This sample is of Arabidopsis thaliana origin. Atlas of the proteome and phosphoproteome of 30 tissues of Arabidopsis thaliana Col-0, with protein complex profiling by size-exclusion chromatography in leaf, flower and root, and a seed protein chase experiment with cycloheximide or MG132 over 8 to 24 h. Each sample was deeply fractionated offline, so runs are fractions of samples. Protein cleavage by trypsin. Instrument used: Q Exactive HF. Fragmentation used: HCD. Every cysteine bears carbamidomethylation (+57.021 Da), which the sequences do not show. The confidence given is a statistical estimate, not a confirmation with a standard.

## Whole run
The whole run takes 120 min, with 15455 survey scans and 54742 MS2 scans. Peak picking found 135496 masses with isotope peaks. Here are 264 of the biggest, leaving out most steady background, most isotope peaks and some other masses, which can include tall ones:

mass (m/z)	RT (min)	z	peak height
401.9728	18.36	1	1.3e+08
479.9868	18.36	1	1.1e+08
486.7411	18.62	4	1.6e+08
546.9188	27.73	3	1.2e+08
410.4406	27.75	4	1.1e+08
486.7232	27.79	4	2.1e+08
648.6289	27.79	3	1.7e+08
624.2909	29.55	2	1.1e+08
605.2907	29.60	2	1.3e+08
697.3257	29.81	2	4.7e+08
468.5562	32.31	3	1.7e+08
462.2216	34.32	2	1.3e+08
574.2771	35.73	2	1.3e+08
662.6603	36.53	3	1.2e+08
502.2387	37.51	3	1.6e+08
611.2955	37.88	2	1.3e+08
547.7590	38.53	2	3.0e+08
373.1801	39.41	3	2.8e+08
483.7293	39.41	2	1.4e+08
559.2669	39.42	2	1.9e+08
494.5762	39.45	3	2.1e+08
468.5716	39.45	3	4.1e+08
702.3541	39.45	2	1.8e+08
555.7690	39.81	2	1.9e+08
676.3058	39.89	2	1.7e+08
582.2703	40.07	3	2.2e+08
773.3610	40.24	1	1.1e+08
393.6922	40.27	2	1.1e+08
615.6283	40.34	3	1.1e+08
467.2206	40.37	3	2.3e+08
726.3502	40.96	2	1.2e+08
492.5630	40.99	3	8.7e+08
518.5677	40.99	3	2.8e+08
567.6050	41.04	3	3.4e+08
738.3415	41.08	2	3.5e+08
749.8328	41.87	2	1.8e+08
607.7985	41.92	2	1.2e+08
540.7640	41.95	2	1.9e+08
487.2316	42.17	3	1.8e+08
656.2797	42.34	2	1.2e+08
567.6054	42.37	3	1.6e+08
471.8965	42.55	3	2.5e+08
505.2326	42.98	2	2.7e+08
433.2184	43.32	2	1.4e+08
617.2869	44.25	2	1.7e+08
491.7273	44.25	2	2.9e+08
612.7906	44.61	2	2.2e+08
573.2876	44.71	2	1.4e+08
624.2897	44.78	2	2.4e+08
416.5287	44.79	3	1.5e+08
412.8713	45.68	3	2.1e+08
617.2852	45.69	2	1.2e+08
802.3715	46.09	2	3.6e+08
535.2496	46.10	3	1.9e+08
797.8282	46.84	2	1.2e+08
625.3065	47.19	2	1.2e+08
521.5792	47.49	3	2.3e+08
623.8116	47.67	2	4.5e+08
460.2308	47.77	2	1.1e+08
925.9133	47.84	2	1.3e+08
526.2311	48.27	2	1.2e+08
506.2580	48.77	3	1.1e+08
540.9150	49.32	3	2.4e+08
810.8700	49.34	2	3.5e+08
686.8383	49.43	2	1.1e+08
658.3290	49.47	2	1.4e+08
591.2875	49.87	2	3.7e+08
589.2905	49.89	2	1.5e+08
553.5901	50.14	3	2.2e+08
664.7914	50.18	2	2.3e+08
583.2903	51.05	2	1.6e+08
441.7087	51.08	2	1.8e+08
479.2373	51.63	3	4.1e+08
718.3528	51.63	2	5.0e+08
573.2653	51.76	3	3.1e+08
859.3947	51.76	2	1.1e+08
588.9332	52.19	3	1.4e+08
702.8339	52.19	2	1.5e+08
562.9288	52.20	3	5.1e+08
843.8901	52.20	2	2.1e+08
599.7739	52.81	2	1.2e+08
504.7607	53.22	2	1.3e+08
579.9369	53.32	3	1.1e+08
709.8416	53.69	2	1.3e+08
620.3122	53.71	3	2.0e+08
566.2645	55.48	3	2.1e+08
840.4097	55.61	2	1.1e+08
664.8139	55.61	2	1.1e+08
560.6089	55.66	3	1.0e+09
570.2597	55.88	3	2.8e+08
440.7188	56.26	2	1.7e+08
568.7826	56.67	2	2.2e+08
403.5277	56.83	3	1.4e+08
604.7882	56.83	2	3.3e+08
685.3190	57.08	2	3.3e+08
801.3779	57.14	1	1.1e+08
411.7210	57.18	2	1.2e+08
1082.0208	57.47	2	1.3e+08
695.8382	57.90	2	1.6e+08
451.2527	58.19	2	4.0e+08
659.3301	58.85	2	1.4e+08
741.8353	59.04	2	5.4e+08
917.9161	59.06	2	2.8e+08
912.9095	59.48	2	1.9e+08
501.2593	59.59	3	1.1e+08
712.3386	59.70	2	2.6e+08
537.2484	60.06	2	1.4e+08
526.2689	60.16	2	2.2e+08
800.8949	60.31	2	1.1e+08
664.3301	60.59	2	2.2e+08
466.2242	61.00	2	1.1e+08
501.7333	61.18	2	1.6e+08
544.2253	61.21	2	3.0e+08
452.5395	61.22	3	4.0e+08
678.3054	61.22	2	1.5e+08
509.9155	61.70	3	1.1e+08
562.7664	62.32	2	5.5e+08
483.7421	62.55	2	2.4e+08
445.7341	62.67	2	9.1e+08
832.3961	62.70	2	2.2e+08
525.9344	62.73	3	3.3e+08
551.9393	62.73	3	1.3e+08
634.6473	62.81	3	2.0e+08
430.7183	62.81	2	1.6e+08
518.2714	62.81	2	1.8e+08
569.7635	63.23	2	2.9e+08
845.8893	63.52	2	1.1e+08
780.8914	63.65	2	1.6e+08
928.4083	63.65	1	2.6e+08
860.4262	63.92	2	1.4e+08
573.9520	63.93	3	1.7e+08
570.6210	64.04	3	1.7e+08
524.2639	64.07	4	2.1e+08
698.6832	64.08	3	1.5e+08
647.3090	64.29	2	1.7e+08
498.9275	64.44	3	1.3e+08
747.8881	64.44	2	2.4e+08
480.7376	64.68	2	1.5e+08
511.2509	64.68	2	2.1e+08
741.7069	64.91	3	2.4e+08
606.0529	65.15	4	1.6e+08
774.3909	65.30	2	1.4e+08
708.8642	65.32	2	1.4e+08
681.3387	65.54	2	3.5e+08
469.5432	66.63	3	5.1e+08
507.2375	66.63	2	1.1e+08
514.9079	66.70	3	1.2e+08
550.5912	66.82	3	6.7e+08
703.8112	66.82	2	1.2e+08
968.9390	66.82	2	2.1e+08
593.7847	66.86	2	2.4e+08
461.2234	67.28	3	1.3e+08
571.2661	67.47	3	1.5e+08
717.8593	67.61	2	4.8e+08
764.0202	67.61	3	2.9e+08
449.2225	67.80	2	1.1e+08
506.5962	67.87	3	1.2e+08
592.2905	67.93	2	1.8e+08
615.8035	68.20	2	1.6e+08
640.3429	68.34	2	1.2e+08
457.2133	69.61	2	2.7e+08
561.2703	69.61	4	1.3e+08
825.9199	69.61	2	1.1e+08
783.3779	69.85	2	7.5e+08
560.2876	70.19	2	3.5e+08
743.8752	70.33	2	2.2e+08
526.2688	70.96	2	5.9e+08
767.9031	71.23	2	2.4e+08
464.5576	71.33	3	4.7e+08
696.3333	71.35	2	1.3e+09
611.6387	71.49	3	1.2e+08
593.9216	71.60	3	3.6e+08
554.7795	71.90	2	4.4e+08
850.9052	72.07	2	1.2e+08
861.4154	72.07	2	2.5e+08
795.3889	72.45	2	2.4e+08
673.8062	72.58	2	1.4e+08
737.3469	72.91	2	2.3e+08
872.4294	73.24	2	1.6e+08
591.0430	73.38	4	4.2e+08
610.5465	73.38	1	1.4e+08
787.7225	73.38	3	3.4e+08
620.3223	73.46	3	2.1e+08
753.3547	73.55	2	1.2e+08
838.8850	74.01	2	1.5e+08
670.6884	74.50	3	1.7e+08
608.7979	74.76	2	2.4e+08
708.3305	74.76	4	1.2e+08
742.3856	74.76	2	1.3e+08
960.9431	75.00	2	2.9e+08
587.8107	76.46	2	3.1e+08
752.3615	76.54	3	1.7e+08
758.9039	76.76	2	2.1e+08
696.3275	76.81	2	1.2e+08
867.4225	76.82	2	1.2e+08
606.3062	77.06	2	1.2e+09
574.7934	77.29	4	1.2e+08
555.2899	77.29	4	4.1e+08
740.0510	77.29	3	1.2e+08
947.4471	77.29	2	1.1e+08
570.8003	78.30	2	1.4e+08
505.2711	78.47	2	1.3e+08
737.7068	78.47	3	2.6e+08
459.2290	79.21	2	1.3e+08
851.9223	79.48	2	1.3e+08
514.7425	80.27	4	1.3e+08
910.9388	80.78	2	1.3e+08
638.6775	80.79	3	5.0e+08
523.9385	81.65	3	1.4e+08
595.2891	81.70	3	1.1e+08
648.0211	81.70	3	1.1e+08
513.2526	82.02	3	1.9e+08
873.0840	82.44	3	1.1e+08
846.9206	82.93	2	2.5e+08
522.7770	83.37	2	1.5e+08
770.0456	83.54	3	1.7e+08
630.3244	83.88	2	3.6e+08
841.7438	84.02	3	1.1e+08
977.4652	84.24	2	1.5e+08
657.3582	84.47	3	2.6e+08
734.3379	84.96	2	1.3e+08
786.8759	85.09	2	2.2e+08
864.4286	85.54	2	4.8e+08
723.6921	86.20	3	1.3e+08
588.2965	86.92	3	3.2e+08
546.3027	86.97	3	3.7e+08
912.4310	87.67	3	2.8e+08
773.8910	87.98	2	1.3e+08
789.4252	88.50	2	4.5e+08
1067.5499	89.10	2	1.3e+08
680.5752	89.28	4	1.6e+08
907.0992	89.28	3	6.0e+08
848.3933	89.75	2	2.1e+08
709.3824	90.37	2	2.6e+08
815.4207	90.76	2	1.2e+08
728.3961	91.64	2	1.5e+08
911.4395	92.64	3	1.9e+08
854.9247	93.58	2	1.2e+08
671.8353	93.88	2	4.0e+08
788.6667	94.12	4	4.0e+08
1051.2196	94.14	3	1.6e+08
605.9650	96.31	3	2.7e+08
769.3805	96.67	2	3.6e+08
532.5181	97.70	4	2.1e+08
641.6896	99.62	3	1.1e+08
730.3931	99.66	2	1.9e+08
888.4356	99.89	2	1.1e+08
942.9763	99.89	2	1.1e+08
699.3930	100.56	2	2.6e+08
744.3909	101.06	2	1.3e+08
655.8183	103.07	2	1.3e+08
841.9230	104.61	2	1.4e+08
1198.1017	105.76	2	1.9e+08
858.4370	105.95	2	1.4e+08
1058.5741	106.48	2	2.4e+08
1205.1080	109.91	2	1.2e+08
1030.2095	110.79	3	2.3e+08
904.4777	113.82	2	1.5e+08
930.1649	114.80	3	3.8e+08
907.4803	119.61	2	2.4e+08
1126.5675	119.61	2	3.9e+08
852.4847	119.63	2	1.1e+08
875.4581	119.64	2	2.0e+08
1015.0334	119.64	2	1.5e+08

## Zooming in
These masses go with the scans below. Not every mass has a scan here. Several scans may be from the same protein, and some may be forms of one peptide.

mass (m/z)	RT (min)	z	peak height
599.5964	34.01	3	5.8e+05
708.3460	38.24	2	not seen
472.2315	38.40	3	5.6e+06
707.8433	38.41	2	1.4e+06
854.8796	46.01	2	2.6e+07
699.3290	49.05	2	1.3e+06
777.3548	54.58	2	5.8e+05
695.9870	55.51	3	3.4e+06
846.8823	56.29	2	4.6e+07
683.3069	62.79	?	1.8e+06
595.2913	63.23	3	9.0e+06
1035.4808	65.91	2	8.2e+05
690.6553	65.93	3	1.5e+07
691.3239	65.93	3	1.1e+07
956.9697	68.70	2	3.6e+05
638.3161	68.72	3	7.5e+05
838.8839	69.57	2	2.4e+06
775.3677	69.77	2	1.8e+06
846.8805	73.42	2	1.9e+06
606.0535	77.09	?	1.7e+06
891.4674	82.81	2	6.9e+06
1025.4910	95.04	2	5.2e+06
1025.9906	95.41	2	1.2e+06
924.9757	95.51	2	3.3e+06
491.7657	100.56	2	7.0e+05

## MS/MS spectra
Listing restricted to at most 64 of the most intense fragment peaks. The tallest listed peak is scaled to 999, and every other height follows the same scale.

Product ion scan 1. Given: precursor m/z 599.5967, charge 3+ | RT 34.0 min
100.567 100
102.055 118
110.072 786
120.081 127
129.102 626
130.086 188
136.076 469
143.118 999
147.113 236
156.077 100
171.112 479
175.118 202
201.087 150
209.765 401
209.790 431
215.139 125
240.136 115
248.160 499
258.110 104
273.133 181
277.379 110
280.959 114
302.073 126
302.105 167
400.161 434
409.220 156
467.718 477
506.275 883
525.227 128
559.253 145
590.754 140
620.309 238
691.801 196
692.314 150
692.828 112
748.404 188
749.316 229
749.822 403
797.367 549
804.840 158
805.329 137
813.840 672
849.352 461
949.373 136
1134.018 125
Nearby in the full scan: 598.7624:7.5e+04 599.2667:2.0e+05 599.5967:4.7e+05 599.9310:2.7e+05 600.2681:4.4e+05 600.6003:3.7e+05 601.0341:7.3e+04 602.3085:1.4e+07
Top hit: VAEDCSEEEKNPSFR [very high, 99%]
Source protein: Deoxyhypusine synthase (DHS, Q9FI94)
Ions assigned:
100.567 100 none
102.055 118 imm. E
110.072 786 none
120.081 127 imm. F
129.102 626 none
130.086 188 none
136.076 469 none
143.118 999 a2
147.113 236 none
156.077 100 none
171.112 479 b2
175.118 202 y1
201.087 150 none
209.765 401 none
209.790 431 none
215.139 125 none
240.136 115 none
248.160 499 none
258.110 104 none
273.133 181 none
277.379 110 none
280.959 114 none
302.073 126 none
302.105 167 none
400.161 434 none
409.220 156 y3
467.718 477 none
506.275 883 y4
525.227 128 none
559.253 145 none
590.754 140 none
620.309 238 y5
691.801 196 y11^2
692.314 150 none
692.828 112 none
748.404 188 y6
749.316 229 y12^2
749.822 403 y12^2 M+1
797.367 549 none
804.840 158 y13-H2O^2
805.329 137 y13-NH3^2
813.840 672 y13^2
849.352 461 y14^2
949.373 136 none
1134.018 125 none

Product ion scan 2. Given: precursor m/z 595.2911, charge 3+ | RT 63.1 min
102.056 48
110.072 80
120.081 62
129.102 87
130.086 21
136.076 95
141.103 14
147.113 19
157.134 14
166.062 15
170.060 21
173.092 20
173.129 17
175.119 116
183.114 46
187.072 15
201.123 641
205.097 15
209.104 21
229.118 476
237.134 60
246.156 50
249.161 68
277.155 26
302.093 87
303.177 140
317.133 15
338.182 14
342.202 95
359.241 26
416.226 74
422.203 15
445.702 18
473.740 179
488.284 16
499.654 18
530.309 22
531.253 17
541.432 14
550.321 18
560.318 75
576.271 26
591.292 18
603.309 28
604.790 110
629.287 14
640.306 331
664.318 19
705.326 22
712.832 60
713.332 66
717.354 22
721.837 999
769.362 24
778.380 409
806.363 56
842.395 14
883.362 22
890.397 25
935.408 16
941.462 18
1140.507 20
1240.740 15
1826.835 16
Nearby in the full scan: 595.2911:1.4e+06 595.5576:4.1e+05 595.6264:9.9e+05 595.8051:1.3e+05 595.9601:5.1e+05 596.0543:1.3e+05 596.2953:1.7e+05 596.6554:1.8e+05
Top hit: DLIYAFDDRDKEQR [very high, 99%]
Source protein: Structural maintenance of chromosomes protein 1 (SMC1, Q6Q1P4)
Ions assigned:
102.056 48 imm. E
110.072 80 none
120.081 62 imm. F
129.102 87 none
130.086 21 none
136.076 95 imm. Y
141.103 14 none
147.113 19 none
157.134 14 none
166.062 15 none
170.060 21 none
173.092 20 none
173.129 17 none
175.119 116 y1
183.114 46 none
187.072 15 none
201.123 641 a2
205.097 15 none
209.104 21 none
229.118 476 b2
237.134 60 none
246.156 50 none
249.161 68 int IY-CO
277.155 26 int IY
302.093 87 none
303.177 140 y2
317.133 15 none
338.182 14 none
342.202 95 b3
359.241 26 none
416.226 74 y6^2
422.203 15 none
445.702 18 none
473.740 179 y7^2
488.284 16 none
499.654 18 none
530.309 22 none
531.253 17 y8^2
541.432 14 none
550.321 18 none
560.318 75 y4
576.271 26 none
591.292 18 none
603.309 28 none
604.790 110 y9^2
629.287 14 none
640.306 331 y10^2
664.318 19 none
705.326 22 none
712.832 60 y11-H2O^2
713.332 66 y11-H2O^2 M+1
717.354 22 none
721.837 999 y11^2
769.362 24 none
778.380 409 y12^2
806.363 56 none
842.395 14 none
883.362 22 none
890.397 25 none
935.408 16 b8-H2O
941.462 18 none
1140.507 20 none
1240.740 15 none
1826.835 16 none

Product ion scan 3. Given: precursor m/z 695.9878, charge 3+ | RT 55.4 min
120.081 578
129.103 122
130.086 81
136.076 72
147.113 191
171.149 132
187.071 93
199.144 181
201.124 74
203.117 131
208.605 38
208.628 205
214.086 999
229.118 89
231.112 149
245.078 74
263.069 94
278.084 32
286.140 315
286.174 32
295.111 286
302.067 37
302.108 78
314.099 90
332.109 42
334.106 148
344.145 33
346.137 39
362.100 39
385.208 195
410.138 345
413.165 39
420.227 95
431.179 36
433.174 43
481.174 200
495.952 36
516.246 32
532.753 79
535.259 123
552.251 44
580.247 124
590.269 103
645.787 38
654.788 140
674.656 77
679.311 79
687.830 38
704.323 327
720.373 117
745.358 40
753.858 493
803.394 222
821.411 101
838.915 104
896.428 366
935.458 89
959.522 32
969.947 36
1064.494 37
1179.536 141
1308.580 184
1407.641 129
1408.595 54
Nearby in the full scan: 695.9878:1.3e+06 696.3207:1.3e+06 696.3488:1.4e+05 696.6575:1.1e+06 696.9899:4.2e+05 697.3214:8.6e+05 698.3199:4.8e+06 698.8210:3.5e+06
Top hit: FM(ox)DAVVVEDENTGKDCIK [very high, 99%]
Source protein: Structural maintenance of chromosomes protein 1 (SMC1, Q6Q1P4)
Ions assigned:
120.081 578 imm. F
129.103 122 y1-H2O
130.086 81 y1-NH3
136.076 72 none
147.113 191 y1
171.149 132 int VV-CO
187.071 93 int DA
199.144 181 int VV
201.124 74 int VE-CO
203.117 131 none
208.605 38 none
208.628 205 none
214.086 999 none
229.118 89 int VE
231.112 149 b2-CH4SO
245.078 74 int ED
263.069 94 int M(ox)D
278.084 32 none
286.140 315 int DAV
286.174 32 none
295.111 286 b2
302.067 37 none
302.108 78 none
314.099 90 none
332.109 42 none
334.106 148 int M(ox)DA
344.145 33 int VED
346.137 39 b3-CH4SO
362.100 39 none
385.208 195 int DAVV
410.138 345 b3
413.165 39 none
420.227 95 y3
431.179 36 none
433.174 43 int M(ox)DAV
481.174 200 b4
495.952 36 none
516.246 32 b5-CH4SO
532.753 79 y9^2
535.259 123 y4
552.251 44 a5
580.247 124 b5
590.269 103 y10^2
645.787 38 y11-H2O^2
654.788 140 y11^2
674.656 77 prec-CH4SO^3
679.311 79 b6
687.830 38 none
704.323 327 y12^2
720.373 117 y6
745.358 40 y13-NH3^2
753.858 493 y13^2
803.394 222 y14^2
821.411 101 y7
838.915 104 y15^2
896.428 366 y16^2
935.458 89 y8
959.522 32 none
969.947 36 y17^2
1064.494 37 y9
1179.536 141 y10
1308.580 184 y11
1407.641 129 y12
1408.595 54 none

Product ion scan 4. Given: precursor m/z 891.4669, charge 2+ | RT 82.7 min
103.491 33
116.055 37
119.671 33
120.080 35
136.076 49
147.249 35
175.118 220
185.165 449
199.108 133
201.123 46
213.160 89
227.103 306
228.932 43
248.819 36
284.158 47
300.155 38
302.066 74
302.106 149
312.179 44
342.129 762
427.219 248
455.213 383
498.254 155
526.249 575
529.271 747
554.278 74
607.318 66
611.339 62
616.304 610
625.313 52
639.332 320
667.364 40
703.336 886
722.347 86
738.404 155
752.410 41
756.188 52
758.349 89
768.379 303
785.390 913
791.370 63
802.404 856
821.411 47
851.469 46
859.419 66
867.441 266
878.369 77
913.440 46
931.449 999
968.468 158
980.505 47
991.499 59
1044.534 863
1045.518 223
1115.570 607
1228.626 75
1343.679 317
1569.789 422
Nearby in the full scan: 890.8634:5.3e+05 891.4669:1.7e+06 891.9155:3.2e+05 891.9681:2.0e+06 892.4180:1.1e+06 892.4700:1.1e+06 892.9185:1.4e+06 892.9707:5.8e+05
Top hit: VIPEDLALEVSSPGAER [very high, 99%]
Source protein: Uncharacterized protein (AXX17_At1g63260, A0A178W528)
Ions assigned:
103.491 33 none
116.055 37 none
119.671 33 none
120.080 35 none
136.076 49 none
147.249 35 none
175.118 220 y1
185.165 449 a2
199.108 133 int PE-CO
201.123 46 none
213.160 89 b2
227.103 306 int PE
228.932 43 none
248.819 36 none
284.158 47 none
300.155 38 int DLA
302.066 74 none
302.106 149 none
312.179 44 none
342.129 762 int PED
427.219 248 none
455.213 383 int IPED
498.254 155 none
526.249 575 int PEDLA
529.271 747 y5
554.278 74 b5
607.318 66 none
611.339 62 none
616.304 610 y6
625.313 52 none
639.332 320 int PEDLAL
667.364 40 b6
703.336 886 y7
722.347 86 none
738.404 155 b7
752.410 41 none
756.188 52 none
758.349 89 none
768.379 303 none
785.390 913 y15^2
791.370 63 none
802.404 856 y8
821.411 47 none
851.469 46 none
859.419 66 none
867.441 266 none
878.369 77 none
913.440 46 y9-H2O
931.449 999 y9
968.468 158 none
980.505 47 none
991.499 59 none
1044.534 863 y10
1045.518 223 none
1115.570 607 y11
1228.626 75 none
1343.679 317 y13
1569.789 422 y15

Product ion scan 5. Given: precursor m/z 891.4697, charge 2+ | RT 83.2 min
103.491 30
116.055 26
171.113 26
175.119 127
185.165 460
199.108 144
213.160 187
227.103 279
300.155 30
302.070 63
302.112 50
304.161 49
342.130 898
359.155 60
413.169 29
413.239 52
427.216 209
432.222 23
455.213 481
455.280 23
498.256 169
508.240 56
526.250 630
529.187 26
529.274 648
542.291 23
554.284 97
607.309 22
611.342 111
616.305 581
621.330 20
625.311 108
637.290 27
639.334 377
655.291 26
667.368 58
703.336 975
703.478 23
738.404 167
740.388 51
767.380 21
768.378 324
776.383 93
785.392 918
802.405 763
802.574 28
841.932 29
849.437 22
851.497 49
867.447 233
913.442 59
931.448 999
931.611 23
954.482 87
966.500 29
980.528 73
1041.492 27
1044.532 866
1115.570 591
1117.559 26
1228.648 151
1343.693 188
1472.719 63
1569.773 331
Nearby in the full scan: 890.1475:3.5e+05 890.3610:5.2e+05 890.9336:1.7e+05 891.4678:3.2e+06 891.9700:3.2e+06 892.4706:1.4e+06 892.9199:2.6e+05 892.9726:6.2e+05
Same precursor as scan 4. The peaks in common include that scan's y6, y7, y8, y9, y10, y11, y15 and y15^2.
Top hit: VIPEDLALEVSSPGAER [very high, 99%]
Source protein: Uncharacterized protein (AXX17_At1g63260, A0A178W528)
Ions assigned:
103.491 30 none
116.055 26 none
171.113 26 none
175.119 127 y1
185.165 460 a2
199.108 144 int PE-CO
213.160 187 b2
227.103 279 int PE
300.155 30 int DLA
302.070 63 none
302.112 50 none
304.161 49 y2
342.130 898 int PED
359.155 60 none
413.169 29 none
413.239 52 int DLAL
427.216 209 none
432.222 23 y4
455.213 481 int IPED
455.280 23 none
498.256 169 none
508.240 56 none
526.250 630 int PEDLA
529.187 26 none
529.274 648 y5
542.291 23 none
554.284 97 b5
607.309 22 none
611.342 111 none
616.305 581 y6
621.330 20 none
625.311 108 none
637.290 27 none
639.334 377 int PEDLAL
655.291 26 none
667.368 58 b6
703.336 975 y7
703.478 23 none
738.404 167 b7
740.388 51 none
767.380 21 none
768.378 324 none
776.383 93 y15-H2O^2
785.392 918 y15^2
802.405 763 y8
802.574 28 none
841.932 29 y16^2
849.437 22 none
851.497 49 none
867.447 233 none
913.442 59 y9-H2O
931.448 999 y9
931.611 23 none
954.482 87 none
966.500 29 none
980.528 73 b9
1041.492 27 none
1044.532 866 y10
1115.570 591 y11
1117.559 26 none
1228.648 151 y12
1343.693 188 none
1472.719 63 y14
1569.773 331 y15

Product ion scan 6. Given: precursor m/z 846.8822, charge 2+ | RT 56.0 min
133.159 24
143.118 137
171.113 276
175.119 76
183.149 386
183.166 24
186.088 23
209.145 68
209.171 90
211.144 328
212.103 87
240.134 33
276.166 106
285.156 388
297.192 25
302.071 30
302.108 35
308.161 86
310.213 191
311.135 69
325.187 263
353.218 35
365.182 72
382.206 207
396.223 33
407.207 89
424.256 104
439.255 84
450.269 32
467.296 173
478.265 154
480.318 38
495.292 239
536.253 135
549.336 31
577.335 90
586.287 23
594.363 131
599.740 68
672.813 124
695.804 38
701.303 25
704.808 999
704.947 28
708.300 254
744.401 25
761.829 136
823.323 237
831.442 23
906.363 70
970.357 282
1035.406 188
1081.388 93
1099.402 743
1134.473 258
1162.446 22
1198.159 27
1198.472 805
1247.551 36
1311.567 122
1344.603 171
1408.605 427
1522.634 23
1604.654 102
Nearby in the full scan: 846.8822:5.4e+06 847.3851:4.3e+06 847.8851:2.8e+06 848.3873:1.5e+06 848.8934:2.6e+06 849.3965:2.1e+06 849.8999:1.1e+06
Top hit: VANPIVEM(ox)DGDEMTR [very high, 99%]
Source protein: Cytosolic isocitrate dehydrogenase [NADP] (CICDH, Q9SRZ6)
Ions assigned:
133.159 24 none
143.118 137 a2
171.113 276 b2
175.119 76 y1
183.149 386 int PI-CO
183.166 24 none
186.088 23 int AN
209.145 68 none
209.171 90 none
211.144 328 int PI
212.103 87 int NP
240.134 33 none
276.166 106 y2
285.156 388 b3
297.192 25 none
302.071 30 none
302.108 35 none
308.161 86 none
310.213 191 int PIV
311.135 69 none
325.187 263 int NPI
353.218 35 none
365.182 72 b4-NH3
382.206 207 b4
396.223 33 int ANPI
407.207 89 y3
424.256 104 int NPIV
439.255 84 int PIVE
450.269 32 none
467.296 173 a5
478.265 154 b5-NH3
480.318 38 none
495.292 239 b5
536.253 135 y4
549.336 31 none
577.335 90 b6-NH3
586.287 23 int PIVEM(ox)
594.363 131 b6
599.740 68 y10^2
672.813 124 y12-CH4SO^2
695.804 38 y12-H2O^2
701.303 25 none
704.808 999 y12^2
704.947 28 none
708.300 254 y6
744.401 25 none
761.829 136 y13^2
823.323 237 y7
831.442 23 none
906.363 70 y8-CH4SO
970.357 282 y8
1035.406 188 y9-CH4SO
1081.388 93 y9-H2O
1099.402 743 y9
1134.473 258 y10-CH4SO
1162.446 22 none
1198.159 27 none
1198.472 805 y10
1247.551 36 y11-CH4SO
1311.567 122 y11
1344.603 171 y12-CH4SO
1408.605 427 y12
1522.634 23 none
1604.654 102 none

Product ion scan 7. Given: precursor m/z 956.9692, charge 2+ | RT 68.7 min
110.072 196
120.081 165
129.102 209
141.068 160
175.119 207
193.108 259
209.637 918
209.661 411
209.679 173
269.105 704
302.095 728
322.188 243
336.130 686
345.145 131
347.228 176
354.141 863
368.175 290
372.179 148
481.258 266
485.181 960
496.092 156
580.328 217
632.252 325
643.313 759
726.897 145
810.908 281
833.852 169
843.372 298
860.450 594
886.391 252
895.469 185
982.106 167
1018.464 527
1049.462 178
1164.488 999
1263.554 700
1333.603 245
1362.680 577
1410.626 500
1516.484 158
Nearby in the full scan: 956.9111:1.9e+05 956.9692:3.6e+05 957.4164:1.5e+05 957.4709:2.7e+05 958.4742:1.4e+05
Top hit: HMVLVSDLPSEDQDISK [high, 90%]
Source protein: glutamate dehydrogenase (NADP(+)) (At1g51720, F4I9M9)
Ions assigned:
110.072 196 imm. H
120.081 165 none
129.102 209 y1-H2O
141.068 160 none
175.119 207 none
193.108 259 none
209.637 918 none
209.661 411 none
209.679 173 none
269.105 704 b2
302.095 728 none
322.188 243 none
336.130 686 none
345.145 131 none
347.228 176 y3
354.141 863 none
368.175 290 b3
372.179 148 none
481.258 266 b4
485.181 960 none
496.092 156 none
580.328 217 b5
632.252 325 none
643.313 759 none
726.897 145 none
810.908 281 none
833.852 169 none
843.372 298 none
860.450 594 none
886.391 252 none
895.469 185 b8
982.106 167 none
1018.464 527 y9
1049.462 178 none
1164.488 999 none
1263.554 700 none
1333.603 245 y12
1362.680 577 none
1410.626 500 none
1516.484 158 none

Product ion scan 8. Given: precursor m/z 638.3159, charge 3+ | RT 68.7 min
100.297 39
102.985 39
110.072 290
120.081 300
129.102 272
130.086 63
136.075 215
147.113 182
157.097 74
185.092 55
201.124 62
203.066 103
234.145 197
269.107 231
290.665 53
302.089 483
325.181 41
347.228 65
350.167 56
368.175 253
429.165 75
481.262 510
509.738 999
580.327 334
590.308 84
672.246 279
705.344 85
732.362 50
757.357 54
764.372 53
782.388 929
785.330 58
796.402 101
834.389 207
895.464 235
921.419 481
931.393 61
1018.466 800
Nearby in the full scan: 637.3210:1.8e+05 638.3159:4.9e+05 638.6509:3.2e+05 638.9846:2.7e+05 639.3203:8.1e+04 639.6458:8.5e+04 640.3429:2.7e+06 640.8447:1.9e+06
The same neutral mass as scan 7, at another charge and at about the same time. The peaks in common include that scan's b2, b3, b4, b5, b8, y3 and y9.
Top hit: HMVLVSDLPSEDQDISK [very high, 99%]
Source protein: glutamate dehydrogenase (NADP(+)) (At1g51720, F4I9M9)
Ions assigned:
100.297 39 none
102.985 39 none
110.072 290 imm. H
120.081 300 none
129.102 272 y1-H2O
130.086 63 y1-NH3
136.075 215 none
147.113 182 y1
157.097 74 int PS-CO
185.092 55 int PS
201.124 62 int IS
203.066 103 int SD
234.145 197 y2
269.107 231 b2
290.665 53 b5^2
302.089 483 none
325.181 41 b6-H2O^2
347.228 65 y3
350.167 56 b3-H2O
368.175 253 b3
429.165 75 int PSED
481.262 510 b4
509.738 999 y9^2
580.327 334 b5
590.308 84 y5
672.246 279 int PSEDQD
705.344 85 y6
732.362 50 none
757.357 54 none
764.372 53 b7-H2O
782.388 929 b7
785.330 58 none
796.402 101 none
834.389 207 y7
895.464 235 b8
921.419 481 y8
931.393 61 none
1018.466 800 y9

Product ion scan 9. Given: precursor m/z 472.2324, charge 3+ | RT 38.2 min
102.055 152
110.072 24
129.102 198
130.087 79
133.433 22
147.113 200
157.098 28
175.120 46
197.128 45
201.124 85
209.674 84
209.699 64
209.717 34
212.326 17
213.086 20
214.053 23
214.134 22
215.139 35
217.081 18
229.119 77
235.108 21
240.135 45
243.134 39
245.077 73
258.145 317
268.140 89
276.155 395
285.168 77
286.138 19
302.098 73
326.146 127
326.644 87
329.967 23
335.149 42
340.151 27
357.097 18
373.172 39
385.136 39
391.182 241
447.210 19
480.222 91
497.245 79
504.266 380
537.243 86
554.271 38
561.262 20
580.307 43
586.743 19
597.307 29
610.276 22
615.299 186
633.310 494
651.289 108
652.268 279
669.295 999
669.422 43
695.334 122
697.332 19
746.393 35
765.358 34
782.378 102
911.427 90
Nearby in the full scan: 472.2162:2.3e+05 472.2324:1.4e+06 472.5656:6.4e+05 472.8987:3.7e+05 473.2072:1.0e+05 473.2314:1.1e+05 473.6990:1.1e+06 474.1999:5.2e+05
Top hit: QRPDGDIEIDEK [very high, 99%]
Source protein: NAD-dependent protein deacylase SRT2 (SRT2, Q94AQ6)
Ions assigned:
102.055 152 imm. E
110.072 24 none
129.102 198 y1-H2O
130.087 79 y1-NH3
133.433 22 none
147.113 200 y1
157.098 28 none
175.120 46 none
197.128 45 none
201.124 85 int DI-CO
209.674 84 none
209.699 64 none
209.717 34 none
212.326 17 none
213.086 20 int PD
214.053 23 none
214.134 22 none
215.139 35 int IE-CO
217.081 18 int DE-CO
229.119 77 int DI
235.108 21 none
240.135 45 none
243.134 39 int IE
245.077 73 int DE
258.145 317 y2-H2O
268.140 89 b2-NH3
276.155 395 y2
285.168 77 b2
286.138 19 int GDI
302.098 73 none
326.146 127 b6-H2O^2
326.644 87 none
329.967 23 none
335.149 42 b6^2
340.151 27 none
357.097 18 none
373.172 39 y3-H2O
385.136 39 int PDGD
391.182 241 y3
447.210 19 b8-H2O^2
480.222 91 b4-NH3
497.245 79 b4
504.266 380 y4
537.243 86 b5-NH3
554.271 38 b5
561.262 20 b10-H2O^2
580.307 43 none
586.743 19 none
597.307 29 none
610.276 22 none
615.299 186 y5-H2O
633.310 494 y5
651.289 108 b6-H2O
652.268 279 b6-NH3
669.295 999 b6
669.422 43 none
695.334 122 none
697.332 19 none
746.393 35 y6
765.358 34 b7-NH3
782.378 102 b7
911.427 90 b8

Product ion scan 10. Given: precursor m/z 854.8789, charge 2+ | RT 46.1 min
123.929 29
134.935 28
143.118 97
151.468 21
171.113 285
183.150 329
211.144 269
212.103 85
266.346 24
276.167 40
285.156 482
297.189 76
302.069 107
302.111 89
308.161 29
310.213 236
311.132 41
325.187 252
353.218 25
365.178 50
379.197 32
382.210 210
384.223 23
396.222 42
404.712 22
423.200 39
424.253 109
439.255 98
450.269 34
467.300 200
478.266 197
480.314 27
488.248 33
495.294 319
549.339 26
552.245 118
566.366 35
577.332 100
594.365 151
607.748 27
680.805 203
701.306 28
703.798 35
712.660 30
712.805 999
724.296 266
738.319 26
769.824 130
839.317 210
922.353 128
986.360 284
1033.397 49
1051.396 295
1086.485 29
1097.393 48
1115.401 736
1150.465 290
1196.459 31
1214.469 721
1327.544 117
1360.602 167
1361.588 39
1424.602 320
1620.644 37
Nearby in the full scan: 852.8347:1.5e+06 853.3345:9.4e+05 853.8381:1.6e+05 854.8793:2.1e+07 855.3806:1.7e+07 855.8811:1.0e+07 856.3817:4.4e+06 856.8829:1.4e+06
Against scan 6, this peptide measures about 15.99 Da heavier. Recurring here: scan 6's b2, b3, b4, b5, b6 and y2. Shifted by that mass: scan 6's y3 to 423.200, y4 to 552.245, y6 to 724.296, y7 to 839.317, y8 to 986.360.
Top hit: VANPIVEM(ox)DGDEM(ox)TR [very high, 99%]
Source protein: Cytosolic isocitrate dehydrogenase [NADP] (CICDH, Q9SRZ6)
Ions assigned:
123.929 29 none
134.935 28 none
143.118 97 a2
151.468 21 none
171.113 285 b2
183.150 329 int PI-CO
211.144 269 int PI
212.103 85 int NP
266.346 24 none
276.167 40 y2
285.156 482 b3
297.189 76 none
302.069 107 none
302.111 89 none
308.161 29 none
310.213 236 int PIV
311.132 41 none
325.187 252 int NPI
353.218 25 none
365.178 50 b4-NH3
379.197 32 none
382.210 210 b4
384.223 23 none
396.222 42 int ANPI
404.712 22 none
423.200 39 y3
424.253 109 int NPIV
439.255 98 int PIVE
450.269 34 none
467.300 200 a5
478.266 197 b5-NH3
480.314 27 none
488.248 33 y4-CH4SO
495.294 319 b5
549.339 26 none
552.245 118 y4
566.366 35 a6
577.332 100 b6-NH3
594.365 151 b6
607.748 27 none
680.805 203 y12-CH4SO^2
701.306 28 none
703.798 35 y12-H2O^2
712.660 30 none
712.805 999 y12^2
724.296 266 y6
738.319 26 none
769.824 130 y13^2
839.317 210 y7
922.353 128 y8-CH4SO
986.360 284 y8
1033.397 49 none
1051.396 295 y9-CH4SO
1086.485 29 none
1097.393 48 y9-H2O
1115.401 736 y9
1150.465 290 y10-CH4SO
1196.459 31 y10-H2O
1214.469 721 y10
1327.544 117 y11
1360.602 167 y12-CH4SO
1361.588 39 none
1424.602 320 y12
1620.644 37 none

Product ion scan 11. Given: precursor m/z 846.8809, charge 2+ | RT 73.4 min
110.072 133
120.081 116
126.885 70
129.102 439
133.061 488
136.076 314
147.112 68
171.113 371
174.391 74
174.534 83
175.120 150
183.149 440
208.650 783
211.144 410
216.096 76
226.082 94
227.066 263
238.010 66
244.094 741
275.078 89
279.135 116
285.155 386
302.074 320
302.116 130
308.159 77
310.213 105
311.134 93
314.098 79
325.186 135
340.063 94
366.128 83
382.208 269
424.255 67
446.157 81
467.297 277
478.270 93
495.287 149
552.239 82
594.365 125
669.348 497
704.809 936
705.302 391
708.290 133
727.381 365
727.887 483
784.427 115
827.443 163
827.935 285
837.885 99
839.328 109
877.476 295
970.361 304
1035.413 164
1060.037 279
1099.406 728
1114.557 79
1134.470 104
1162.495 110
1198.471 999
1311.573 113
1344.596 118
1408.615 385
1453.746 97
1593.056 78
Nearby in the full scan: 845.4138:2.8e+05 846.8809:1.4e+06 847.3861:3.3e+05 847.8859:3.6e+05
Same precursor as scan 6, but 17 min later. Recurring here: scan 6's y1, y6, y8, y9, y10, y11, y12 and y12^2.
Top hit: VANPIVEM(ox)DGDEMTR [moderate, 70%]; alternatively VANPIVEMDGDEM(ox)TR [very low, 25%]
The peaks do not settle the modification site.
Source protein: Cytosolic isocitrate dehydrogenase [NADP] (CICDH, Q9SRZ6)
Ions assigned (top candidate):
110.072 133 none
120.081 116 none
126.885 70 none
129.102 439 none
133.061 488 none
136.076 314 none
147.112 68 none
171.113 371 b2
174.391 74 none
174.534 83 none
175.120 150 y1
183.149 440 none
208.650 783 none
211.144 410 none
216.096 76 none
226.082 94 none
227.066 263 none
238.010 66 none
244.094 741 none
275.078 89 none
279.135 116 none
285.155 386 b3
302.074 320 none
302.116 130 none
308.159 77 none
310.213 105 int PIV
311.134 93 none
314.098 79 none
325.186 135 int NPI
340.063 94 none
366.128 83 none
382.208 269 b4
424.255 67 int NPIV
446.157 81 none
467.297 277 a5
478.270 93 b5-NH3
495.287 149 b5
552.239 82 none
594.365 125 b6
669.348 497 none
704.809 936 y12^2
705.302 391 none
708.290 133 y6
727.381 365 none
727.887 483 none
784.427 115 none
827.443 163 none
827.935 285 none
837.885 99 prec-H2O^2
839.328 109 none
877.476 295 none
970.361 304 y8
1035.413 164 y9-CH4SO
1060.037 279 none
1099.406 728 y9
1114.557 79 none
1134.470 104 y10-CH4SO
1162.495 110 none
1198.471 999 y10
1311.573 113 y11
1344.596 118 none
1408.615 385 y12
1453.746 97 none
1593.056 78 none

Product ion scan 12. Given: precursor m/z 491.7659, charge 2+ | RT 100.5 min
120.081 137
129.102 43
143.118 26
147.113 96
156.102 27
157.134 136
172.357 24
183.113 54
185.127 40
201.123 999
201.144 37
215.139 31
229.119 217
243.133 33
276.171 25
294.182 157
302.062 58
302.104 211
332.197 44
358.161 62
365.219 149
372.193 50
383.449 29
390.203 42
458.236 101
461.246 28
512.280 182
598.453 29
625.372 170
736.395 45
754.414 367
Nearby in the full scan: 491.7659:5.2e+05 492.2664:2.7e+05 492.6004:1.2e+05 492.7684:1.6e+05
Top hit: DLELFAFK [very high, 99%]
Source protein: Uncharacterized protein (AXX17_At1g63260, A0A178W528)
Ions assigned:
120.081 137 imm. F
129.102 43 y1-H2O
143.118 26 none
147.113 96 y1
156.102 27 none
157.134 136 none
172.357 24 none
183.113 54 none
185.127 40 none
201.123 999 a2
201.144 37 none
215.139 31 int LE-CO
229.119 217 b2
243.133 33 int LE
276.171 25 y2-H2O
294.182 157 y2
302.062 58 none
302.104 211 none
332.197 44 int LFA
358.161 62 b3
365.219 149 y3
372.193 50 int ELF-H2O
383.449 29 none
390.203 42 int ELF
458.236 101 none
461.246 28 none
512.280 182 none
598.453 29 none
625.372 170 y5
736.395 45 none
754.414 367 y6

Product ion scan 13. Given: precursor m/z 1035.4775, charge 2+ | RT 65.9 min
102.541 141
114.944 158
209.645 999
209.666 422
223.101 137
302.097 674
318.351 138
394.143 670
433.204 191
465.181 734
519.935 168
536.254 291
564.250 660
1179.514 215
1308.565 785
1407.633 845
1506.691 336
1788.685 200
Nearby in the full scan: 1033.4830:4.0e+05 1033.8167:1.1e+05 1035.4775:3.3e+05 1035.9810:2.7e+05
Relative to scan 3, the neutral mass is about 16.00 Da lighter. Recurring here: that scan's y10 and y11. Shifted by that mass: that scan's b3 to 394.143, b4 to 465.181, b5 to 564.250.
Top hit: FMDAVVVEDENTGKDCIK [high, 90%]
Source protein: Structural maintenance of chromosomes protein 1 (SMC1, Q6Q1P4)
Ions assigned:
102.541 141 none
114.944 158 none
209.645 999 none
209.666 422 none
223.101 137 none
302.097 674 none
318.351 138 none
394.143 670 b3
433.204 191 none
465.181 734 b4
519.935 168 none
536.254 291 a5
564.250 660 b5
1179.514 215 y10
1308.565 785 y11
1407.633 845 b13
1506.691 336 y13
1788.685 200 none

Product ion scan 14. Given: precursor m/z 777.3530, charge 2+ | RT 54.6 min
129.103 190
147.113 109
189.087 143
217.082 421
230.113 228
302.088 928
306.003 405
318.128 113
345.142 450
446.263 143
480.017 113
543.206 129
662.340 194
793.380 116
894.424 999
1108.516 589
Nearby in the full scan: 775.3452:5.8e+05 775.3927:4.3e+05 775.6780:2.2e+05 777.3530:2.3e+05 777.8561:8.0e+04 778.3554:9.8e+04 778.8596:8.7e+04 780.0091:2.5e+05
Top hit: SETQDVTMTDLGEK [very high, 99%]
Source protein: At5g10850 (T30N20_120, Q9LEV4)
Ions assigned:
129.103 190 y1-H2O
147.113 109 y1
189.087 143 a2
217.082 421 b2
230.113 228 int TQ
302.088 928 none
306.003 405 none
318.128 113 b3
345.142 450 int TQD
446.263 143 y4
480.017 113 none
543.206 129 b5-H2O
662.340 194 y6
793.380 116 y7
894.424 999 y8
1108.516 589 y10

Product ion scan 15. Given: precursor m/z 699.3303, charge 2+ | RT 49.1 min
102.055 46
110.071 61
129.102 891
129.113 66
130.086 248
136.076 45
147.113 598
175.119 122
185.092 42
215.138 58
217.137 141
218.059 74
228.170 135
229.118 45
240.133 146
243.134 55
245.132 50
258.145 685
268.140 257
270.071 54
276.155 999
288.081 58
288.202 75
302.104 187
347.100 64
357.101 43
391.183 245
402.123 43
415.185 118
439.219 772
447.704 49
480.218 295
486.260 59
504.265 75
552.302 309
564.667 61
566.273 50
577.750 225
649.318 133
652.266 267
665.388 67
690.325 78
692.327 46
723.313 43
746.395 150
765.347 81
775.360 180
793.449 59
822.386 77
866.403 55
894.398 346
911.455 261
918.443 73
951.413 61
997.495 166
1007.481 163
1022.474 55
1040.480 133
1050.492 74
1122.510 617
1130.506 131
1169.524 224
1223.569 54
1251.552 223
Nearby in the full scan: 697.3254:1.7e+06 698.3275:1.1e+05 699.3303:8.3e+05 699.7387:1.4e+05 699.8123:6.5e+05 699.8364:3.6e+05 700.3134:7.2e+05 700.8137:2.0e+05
Compared with scan 9, this peptide measures about 17.03 Da lighter. Shared peaks include that scan's y1, y2, y3, y4 and y6. Moved by the same mass: that scan's b2 to 268.140, b4 to 480.218, b6 to 652.266, b7 to 765.347, b8 to 894.398.
Top hit: (pyro)-QRPDGDIEIDEK [very high, 99%]
Source protein: NAD-dependent protein deacylase SRT2 (SRT2, Q94AQ6)
Ions assigned:
102.055 46 imm. E
110.071 61 none
129.102 891 y1-H2O
129.113 66 imm. R
130.086 248 y1-NH3
136.076 45 none
147.113 598 y1
175.119 122 none
185.092 42 none
215.138 58 int IE-CO
217.137 141 none
218.059 74 none
228.170 135 none
229.118 45 int DI
240.133 146 none
243.134 55 int IE
245.132 50 none
258.145 685 y2-H2O
268.140 257 b2
270.071 54 none
276.155 999 y2
288.081 58 none
288.202 75 none
302.104 187 none
347.100 64 none
357.101 43 none
391.183 245 y3
402.123 43 none
415.185 118 int GDIE
439.219 772 none
447.704 49 b8^2
480.218 295 b4
486.260 59 y4-H2O
504.265 75 y4
552.302 309 none
564.667 61 none
566.273 50 none
577.750 225 none
649.318 133 none
652.266 267 b6
665.388 67 none
690.325 78 prec-H2O^2
692.327 46 none
723.313 43 none
746.395 150 y6
765.347 81 b7
775.360 180 none
793.449 59 none
822.386 77 none
866.403 55 a8
894.398 346 b8
911.455 261 none
918.443 73 y8
951.413 61 none
997.495 166 none
1007.481 163 b9
1022.474 55 none
1040.480 133 none
1050.492 74 none
1122.510 617 b10
1130.506 131 y10
1169.524 224 none
1223.569 54 none
1251.552 223 b11
Looks chimeric with: DGDNGM(ox)QLIYEK (2+, m/z 699.81): b3 288.081, b4 402.123, y3 439.219, y4 552.302, y5 665.388, y6 793.449

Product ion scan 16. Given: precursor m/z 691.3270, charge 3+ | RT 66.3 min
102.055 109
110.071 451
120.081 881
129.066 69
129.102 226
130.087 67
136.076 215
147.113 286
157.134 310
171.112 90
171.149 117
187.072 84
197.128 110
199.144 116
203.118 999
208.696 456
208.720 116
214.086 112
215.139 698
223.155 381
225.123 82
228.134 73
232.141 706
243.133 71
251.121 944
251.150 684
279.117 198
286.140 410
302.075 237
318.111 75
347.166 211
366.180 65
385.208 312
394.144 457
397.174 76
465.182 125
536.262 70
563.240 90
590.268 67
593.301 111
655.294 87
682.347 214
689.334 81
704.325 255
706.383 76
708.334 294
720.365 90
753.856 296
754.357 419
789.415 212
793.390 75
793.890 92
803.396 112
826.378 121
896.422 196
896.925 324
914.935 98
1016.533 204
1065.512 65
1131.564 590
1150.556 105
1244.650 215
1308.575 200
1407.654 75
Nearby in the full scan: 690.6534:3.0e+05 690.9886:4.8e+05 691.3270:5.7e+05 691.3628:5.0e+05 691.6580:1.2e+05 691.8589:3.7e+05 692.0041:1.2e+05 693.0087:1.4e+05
Top hit: FMDAVVVEDENTGKDCIK picked at isotope +2 [very high, 99%]
Source protein: Structural maintenance of chromosomes protein 1 (SMC1, Q6Q1P4)
Ions assigned:
102.055 109 imm. E
110.071 451 none
120.081 881 imm. F
129.066 69 none
129.102 226 y1-H2O
130.087 67 y1-NH3
136.076 215 none
147.113 286 y1
157.134 310 none
171.112 90 none
171.149 117 none
187.072 84 none
197.128 110 none
199.144 116 none
203.118 999 none
208.696 456 none
208.720 116 none
214.086 112 none
215.139 698 none
223.155 381 none
225.123 82 none
228.134 73 none
232.141 706 none
243.133 71 none
251.121 944 a2
251.150 684 none
279.117 198 b2
286.140 410 int DAV
302.075 237 none
318.111 75 int MDA
347.166 211 none
366.180 65 none
385.208 312 int DAVV
394.144 457 b3
397.174 76 none
465.182 125 b4
536.262 70 none
563.240 90 none
590.268 67 y10^2
593.301 111 none
655.294 87 none
682.347 214 none
689.334 81 none
704.325 255 y12^2
706.383 76 none
708.334 294 none
720.365 90 y6
753.856 296 y13^2
754.357 419 y13^2 M+1
789.415 212 none
793.390 75 none
793.890 92 none
803.396 112 y14^2
826.378 121 none
896.422 196 y16^2
896.925 324 y16^2 M+1
914.935 98 none
1016.533 204 none
1065.512 65 none
1131.564 590 none
1150.556 105 none
1244.650 215 none
1308.575 200 y11
1407.654 75 y12

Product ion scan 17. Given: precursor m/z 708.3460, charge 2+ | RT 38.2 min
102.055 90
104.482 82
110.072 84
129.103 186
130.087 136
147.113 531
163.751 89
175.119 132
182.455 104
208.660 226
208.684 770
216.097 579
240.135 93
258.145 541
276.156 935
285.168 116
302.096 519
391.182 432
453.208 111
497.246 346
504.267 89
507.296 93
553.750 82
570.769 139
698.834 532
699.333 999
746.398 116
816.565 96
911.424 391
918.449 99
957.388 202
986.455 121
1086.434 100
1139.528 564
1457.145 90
Top hit: QRPDGDIEIDEK picked at isotope +1 [very high, 99%]
Source protein: NAD-dependent protein deacylase SRT2 (SRT2, Q94AQ6)
Ions assigned:
102.055 90 imm. E
104.482 82 none
110.072 84 none
129.103 186 y1-H2O
130.087 136 y1-NH3
147.113 531 y1
163.751 89 none
175.119 132 none
182.455 104 none
208.660 226 none
208.684 770 none
216.097 579 none
240.135 93 none
258.145 541 y2-H2O
276.156 935 y2
285.168 116 b2
302.096 519 none
391.182 432 y3
453.208 111 none
497.246 346 b4
504.267 89 y4
507.296 93 none
553.750 82 none
570.769 139 none
698.834 532 prec-H2O^2
699.333 999 prec-NH3^2
746.398 116 y6
816.565 96 none
911.424 391 b8
918.449 99 y8
957.388 202 none
986.455 121 none
1086.434 100 none
1139.528 564 b10
1457.145 90 none

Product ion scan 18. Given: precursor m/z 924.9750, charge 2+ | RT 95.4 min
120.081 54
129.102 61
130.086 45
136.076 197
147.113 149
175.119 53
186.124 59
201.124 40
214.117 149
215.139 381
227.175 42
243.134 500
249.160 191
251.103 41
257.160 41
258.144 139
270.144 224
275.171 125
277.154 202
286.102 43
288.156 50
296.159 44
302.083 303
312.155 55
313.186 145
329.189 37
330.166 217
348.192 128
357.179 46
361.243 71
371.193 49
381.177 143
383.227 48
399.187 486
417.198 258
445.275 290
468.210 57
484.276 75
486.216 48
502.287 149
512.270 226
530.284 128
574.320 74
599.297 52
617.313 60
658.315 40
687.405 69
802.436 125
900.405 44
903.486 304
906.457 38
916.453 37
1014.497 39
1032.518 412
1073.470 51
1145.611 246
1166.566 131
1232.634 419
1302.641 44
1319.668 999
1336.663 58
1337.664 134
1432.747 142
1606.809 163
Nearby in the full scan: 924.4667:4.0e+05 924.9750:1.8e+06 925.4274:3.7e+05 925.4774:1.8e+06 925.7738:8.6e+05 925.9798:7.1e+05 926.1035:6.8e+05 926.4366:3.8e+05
Top hit: IESSISSLETDLEGIQK [low, 50%]; alternatively LESSISSLETDLEGIQK [low, 50%]
I/L variants: identical fragment masses.
Source protein: Structural maintenance of chromosomes protein 1 (SMC1, Q6Q1P4)
Ions assigned (top candidate):
120.081 54 none
129.102 61 y1-H2O
130.086 45 y1-NH3
136.076 197 none
147.113 149 y1
175.119 53 none
186.124 59 none
201.124 40 int SI
214.117 149 none
215.139 381 a2
227.175 42 none
243.134 500 b2
249.160 191 none
251.103 41 none
257.160 41 y2-H2O
258.144 139 y2-NH3
270.144 224 int SSI-H2O
275.171 125 y2
277.154 202 none
286.102 43 none
288.156 50 int SSI
296.159 44 none
302.083 303 none
312.155 55 b3-H2O
313.186 145 none
329.189 37 none
330.166 217 b3
348.192 128 none
357.179 46 none
361.243 71 none
371.193 49 none
381.177 143 none
383.227 48 none
399.187 486 b4-H2O
417.198 258 b4
445.275 290 y4
468.210 57 none
484.276 75 none
486.216 48 none
502.287 149 a5
512.270 226 b5-H2O
530.284 128 b5
574.320 74 y5
599.297 52 b6-H2O
617.313 60 b6
658.315 40 none
687.405 69 y6
802.436 125 y7
900.405 44 none
903.486 304 y8
906.457 38 none
916.453 37 prec-NH3^2
1014.497 39 none
1032.518 412 y9
1073.470 51 none
1145.611 246 y10
1166.566 131 none
1232.634 419 y11
1302.641 44 y12-NH3
1319.668 999 y12
1336.663 58 none
1337.664 134 none
1432.747 142 y13
1606.809 163 y15

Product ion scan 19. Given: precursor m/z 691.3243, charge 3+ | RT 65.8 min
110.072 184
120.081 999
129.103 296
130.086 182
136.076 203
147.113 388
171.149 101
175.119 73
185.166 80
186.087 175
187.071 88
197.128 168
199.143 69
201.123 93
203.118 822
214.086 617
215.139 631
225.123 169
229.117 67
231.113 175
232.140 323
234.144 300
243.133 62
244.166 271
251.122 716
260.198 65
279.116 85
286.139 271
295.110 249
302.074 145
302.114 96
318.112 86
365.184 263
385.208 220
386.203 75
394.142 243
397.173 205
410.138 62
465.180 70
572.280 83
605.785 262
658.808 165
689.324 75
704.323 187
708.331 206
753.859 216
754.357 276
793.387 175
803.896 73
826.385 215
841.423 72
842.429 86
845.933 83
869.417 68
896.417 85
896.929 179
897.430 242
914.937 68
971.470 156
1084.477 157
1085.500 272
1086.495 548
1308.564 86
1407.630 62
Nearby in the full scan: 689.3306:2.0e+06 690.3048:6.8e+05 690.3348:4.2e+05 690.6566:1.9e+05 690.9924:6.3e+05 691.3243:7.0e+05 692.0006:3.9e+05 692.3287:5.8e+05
Top hit: FMDAVVVEDENTGKDCIK picked at isotope +2 [very high, 98%]
Source protein: Structural maintenance of chromosomes protein 1 (SMC1, Q6Q1P4)
Ions assigned:
110.072 184 none
120.081 999 imm. F
129.103 296 y1-H2O
130.086 182 y1-NH3
136.076 203 none
147.113 388 y1
171.149 101 none
175.119 73 none
185.166 80 none
186.087 175 none
187.071 88 none
197.128 168 none
199.143 69 none
201.123 93 none
203.118 822 none
214.086 617 none
215.139 631 none
225.123 169 none
229.117 67 none
231.113 175 none
232.140 323 none
234.144 300 none
243.133 62 none
244.166 271 none
251.122 716 a2
260.198 65 y2
279.116 85 b2
286.139 271 int DAV
295.110 249 none
302.074 145 none
302.114 96 none
318.112 86 int MDA
365.184 263 none
385.208 220 int DAVV
386.203 75 none
394.142 243 b3
397.173 205 none
410.138 62 none
465.180 70 b4
572.280 83 none
605.785 262 none
658.808 165 none
689.324 75 none
704.323 187 y12^2
708.331 206 none
753.859 216 y13^2
754.357 276 y13^2 M+1
793.387 175 none
803.896 73 none
826.385 215 none
841.423 72 none
842.429 86 none
845.933 83 none
869.417 68 none
896.417 85 y16^2
896.929 179 none
897.430 242 none
914.937 68 none
971.470 156 none
1084.477 157 none
1085.500 272 none
1086.495 548 none
1308.564 86 y11
1407.630 62 none

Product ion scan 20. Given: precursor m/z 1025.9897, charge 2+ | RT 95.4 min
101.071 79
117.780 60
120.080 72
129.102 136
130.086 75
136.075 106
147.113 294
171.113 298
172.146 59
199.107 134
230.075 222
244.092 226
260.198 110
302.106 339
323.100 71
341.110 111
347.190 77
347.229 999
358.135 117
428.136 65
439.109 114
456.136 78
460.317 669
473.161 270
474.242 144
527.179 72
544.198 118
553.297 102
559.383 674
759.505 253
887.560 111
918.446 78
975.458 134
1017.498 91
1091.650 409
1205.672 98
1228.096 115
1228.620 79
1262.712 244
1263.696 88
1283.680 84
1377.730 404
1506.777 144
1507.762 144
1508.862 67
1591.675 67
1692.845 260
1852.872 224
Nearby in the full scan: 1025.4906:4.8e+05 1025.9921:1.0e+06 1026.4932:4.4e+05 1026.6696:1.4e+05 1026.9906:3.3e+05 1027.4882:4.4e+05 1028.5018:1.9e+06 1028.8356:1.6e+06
Top hit: DNQDAEDGNGFQSIVISLK picked at isotope +1 [very high, 99%]
Source protein: Structural maintenance of chromosomes protein 1 (SMC1, Q6Q1P4)
Ions assigned:
101.071 79 imm. Q
117.780 60 none
120.080 72 imm. F
129.102 136 y1-H2O
130.086 75 y1-NH3
136.075 106 none
147.113 294 y1
171.113 298 none
172.146 59 none
199.107 134 none
230.075 222 b2
244.092 226 int QD
260.198 110 y2
302.106 339 none
323.100 71 none
341.110 111 b3-NH3
347.190 77 none
347.229 999 y3
358.135 117 b3
428.136 65 none
439.109 114 none
456.136 78 b4-NH3
460.317 669 y4
473.161 270 b4
474.242 144 none
527.179 72 b5-NH3
544.198 118 b5
553.297 102 none
559.383 674 y5
759.505 253 y7
887.560 111 y8
918.446 78 none
975.458 134 none
1017.498 91 none
1091.650 409 y10
1205.672 98 y11
1228.096 115 none
1228.620 79 none
1262.712 244 y12
1263.696 88 none
1283.680 84 none
1377.730 404 y13
1506.777 144 y14
1507.762 144 none
1508.862 67 none
1591.675 67 none
1692.845 260 y16
1852.872 224 none

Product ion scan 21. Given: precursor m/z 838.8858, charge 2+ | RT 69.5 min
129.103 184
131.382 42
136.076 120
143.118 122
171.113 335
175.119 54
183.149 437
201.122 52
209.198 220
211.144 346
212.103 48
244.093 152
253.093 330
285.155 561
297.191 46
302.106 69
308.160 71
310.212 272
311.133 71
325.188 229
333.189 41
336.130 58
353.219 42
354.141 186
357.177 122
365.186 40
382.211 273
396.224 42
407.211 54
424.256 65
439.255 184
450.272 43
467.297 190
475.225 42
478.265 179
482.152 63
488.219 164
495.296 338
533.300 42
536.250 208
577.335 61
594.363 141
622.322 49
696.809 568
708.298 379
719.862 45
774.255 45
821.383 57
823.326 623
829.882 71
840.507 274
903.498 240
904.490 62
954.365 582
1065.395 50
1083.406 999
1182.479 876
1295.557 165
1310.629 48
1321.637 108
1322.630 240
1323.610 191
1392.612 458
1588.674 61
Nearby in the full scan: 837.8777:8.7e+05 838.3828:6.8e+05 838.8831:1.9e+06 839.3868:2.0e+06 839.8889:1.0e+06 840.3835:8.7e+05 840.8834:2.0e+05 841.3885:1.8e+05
Against scan 6, the neutral mass is about 15.99 Da lighter. Shared peaks include scan 6's b4, b5, b6, y1, y3, y4, y6 and y7. Shifted by that mass: scan 6's y8 to 954.365, y9 to 1083.406, y10 to 1182.479, y11 to 1295.557, y12 to 1392.612.
Top hit: VANPIVEMDGDEMTR [very high, 99%]
Source protein: Cytosolic isocitrate dehydrogenase [NADP] (CICDH, Q9SRZ6)
Ions assigned:
129.103 184 none
131.382 42 none
136.076 120 none
143.118 122 a2
171.113 335 b2
175.119 54 y1
183.149 437 int PI-CO
201.122 52 none
209.198 220 none
211.144 346 int PI
212.103 48 int NP
244.093 152 none
253.093 330 none
285.155 561 b3
297.191 46 none
302.106 69 none
308.160 71 none
310.212 272 int PIV
311.133 71 none
325.188 229 int NPI
333.189 41 none
336.130 58 none
353.219 42 none
354.141 186 none
357.177 122 none
365.186 40 b4-NH3
382.211 273 b4
396.224 42 int ANPI
407.211 54 y3
424.256 65 int NPIV
439.255 184 int PIVE
450.272 43 none
467.297 190 a5
475.225 42 none
478.265 179 b5-NH3
482.152 63 none
488.219 164 none
495.296 338 b5
533.300 42 none
536.250 208 y4
577.335 61 b6-NH3
594.363 141 b6
622.322 49 none
696.809 568 y12^2
708.298 379 y6
719.862 45 none
774.255 45 none
821.383 57 none
823.326 623 y7
829.882 71 prec-H2O^2
840.507 274 none
903.498 240 none
904.490 62 none
954.365 582 y8
1065.395 50 y9-H2O
1083.406 999 y9
1182.479 876 y10
1295.557 165 y11
1310.629 48 none
1321.637 108 none
1322.630 240 none
1323.610 191 none
1392.612 458 y12
1588.674 61 none

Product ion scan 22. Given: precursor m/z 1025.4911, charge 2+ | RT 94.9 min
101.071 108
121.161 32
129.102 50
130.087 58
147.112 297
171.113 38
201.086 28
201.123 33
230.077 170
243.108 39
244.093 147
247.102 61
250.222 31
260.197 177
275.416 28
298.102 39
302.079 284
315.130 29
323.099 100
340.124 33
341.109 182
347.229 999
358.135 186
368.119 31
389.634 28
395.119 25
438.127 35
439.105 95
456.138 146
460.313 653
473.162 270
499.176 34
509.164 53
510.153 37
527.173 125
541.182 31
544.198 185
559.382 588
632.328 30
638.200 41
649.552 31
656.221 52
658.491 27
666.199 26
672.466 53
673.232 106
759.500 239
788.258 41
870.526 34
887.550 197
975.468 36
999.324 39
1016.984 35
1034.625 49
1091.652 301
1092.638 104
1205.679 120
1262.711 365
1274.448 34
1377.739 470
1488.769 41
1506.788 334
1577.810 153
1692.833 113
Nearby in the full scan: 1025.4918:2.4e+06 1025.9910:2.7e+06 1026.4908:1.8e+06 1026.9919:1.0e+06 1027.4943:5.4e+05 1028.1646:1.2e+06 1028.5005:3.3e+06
Top hit: DNQDAEDGNGFQSIVISLK [very high, 99%]
Source protein: Structural maintenance of chromosomes protein 1 (SMC1, Q6Q1P4)
Ions assigned:
101.071 108 imm. Q
121.161 32 none
129.102 50 y1-H2O
130.087 58 y1-NH3
147.112 297 y1
171.113 38 none
201.086 28 int AE
201.123 33 int SI
230.077 170 b2
243.108 39 int NQ
244.093 147 int QD
247.102 61 none
250.222 31 none
260.197 177 y2
275.416 28 none
298.102 39 none
302.079 284 none
315.130 29 int QDA
323.099 100 none
340.124 33 b3-H2O
341.109 182 b3-NH3
347.229 999 y3
358.135 186 b3
368.119 31 none
389.634 28 none
395.119 25 none
438.127 35 none
439.105 95 none
456.138 146 b4-NH3
460.313 653 y4
473.162 270 b4
499.176 34 none
509.164 53 none
510.153 37 none
527.173 125 b5-NH3
541.182 31 none
544.198 185 b5
559.382 588 y5
632.328 30 none
638.200 41 none
649.552 31 none
656.221 52 b6-NH3
658.491 27 none
666.199 26 none
672.466 53 y6
673.232 106 b6
759.500 239 y7
788.258 41 b7
870.526 34 y8-NH3
887.550 197 y8
975.468 36 none
999.324 39 b10-NH3
1016.984 35 prec-NH3^2
1034.625 49 y9
1091.652 301 y10
1092.638 104 none
1205.679 120 y11
1262.711 365 y12
1274.448 34 b12-NH3
1377.739 470 y13
1488.769 41 y14-H2O
1506.788 334 y14
1577.810 153 y15
1692.833 113 y16

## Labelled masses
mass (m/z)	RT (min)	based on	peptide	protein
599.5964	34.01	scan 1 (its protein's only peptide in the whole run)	VAEDCSEEEKNPSFR	DHS (rests on one peptide)
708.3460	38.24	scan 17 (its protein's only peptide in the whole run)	QRPDGDIEIDEK picked at isotope +1	SRT2 (rests on one peptide)
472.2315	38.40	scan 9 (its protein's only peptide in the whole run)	QRPDGDIEIDEK	SRT2 (rests on one peptide)
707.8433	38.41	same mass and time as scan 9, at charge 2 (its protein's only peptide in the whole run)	QRPDGDIEIDEK	SRT2 (rests on one peptide)
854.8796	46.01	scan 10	VANPIVEM(ox)DGDEM(ox)TR	CICDH
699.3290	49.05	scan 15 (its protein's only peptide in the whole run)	(pyro)-QRPDGDIEIDEK	SRT2 (rests on one peptide)
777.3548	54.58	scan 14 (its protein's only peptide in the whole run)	SETQDVTMTDLGEK	At5g10850 (Q9LEV4) (rests on one peptide)
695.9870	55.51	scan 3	FM(ox)DAVVVEDENTGKDCIK	SMC1
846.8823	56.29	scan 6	VANPIVEM(ox)DGDEMTR	CICDH
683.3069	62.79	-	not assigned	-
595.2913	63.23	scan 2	DLIYAFDDRDKEQR	SMC1
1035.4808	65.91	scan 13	FMDAVVVEDENTGKDCIK	SMC1
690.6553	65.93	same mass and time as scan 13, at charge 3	FMDAVVVEDENTGKDCIK	SMC1
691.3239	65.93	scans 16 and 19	FMDAVVVEDENTGKDCIK picked at isotope +2	SMC1
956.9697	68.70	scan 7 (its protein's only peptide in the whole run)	HMVLVSDLPSEDQDISK	glutamate dehydrogenase (NADP(+)) (F4I9M9) (rests on one peptide)
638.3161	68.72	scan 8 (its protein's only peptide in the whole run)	HMVLVSDLPSEDQDISK	glutamate dehydrogenase (NADP(+)) (F4I9M9) (rests on one peptide)
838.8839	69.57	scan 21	VANPIVEMDGDEMTR	CICDH
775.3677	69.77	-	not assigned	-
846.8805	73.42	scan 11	VANPIVEM(ox)DGDEMTR (site uncertain)	CICDH
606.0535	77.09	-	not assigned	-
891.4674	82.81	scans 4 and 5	VIPEDLALEVSSPGAER	Uncharacterized protein (A0A178W528)
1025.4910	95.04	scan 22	DNQDAEDGNGFQSIVISLK	SMC1
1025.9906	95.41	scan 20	DNQDAEDGNGFQSIVISLK picked at isotope +1	SMC1
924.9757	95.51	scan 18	IESSISSLETDLEGIQK (I or L uncertain)	SMC1
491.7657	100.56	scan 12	DLELFAFK	Uncharacterized protein (A0A178W528)

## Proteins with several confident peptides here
- Scans 2, 3, 13, 16, 18, 19, 20 and 22: 4 peptides of Structural maintenance of chromosomes protein 1 (SMC1, Q6Q1P4). These scans cover residues 70-83, 546-563, 840-856 and 1165-1183 of its 1218 residues.
- Scans 4, 5 and 12: 2 peptides of Uncharacterized protein (AXX17_At1g63260, A0A178W528). These scans cover residues 146-153 and 198-214 of its 305 residues.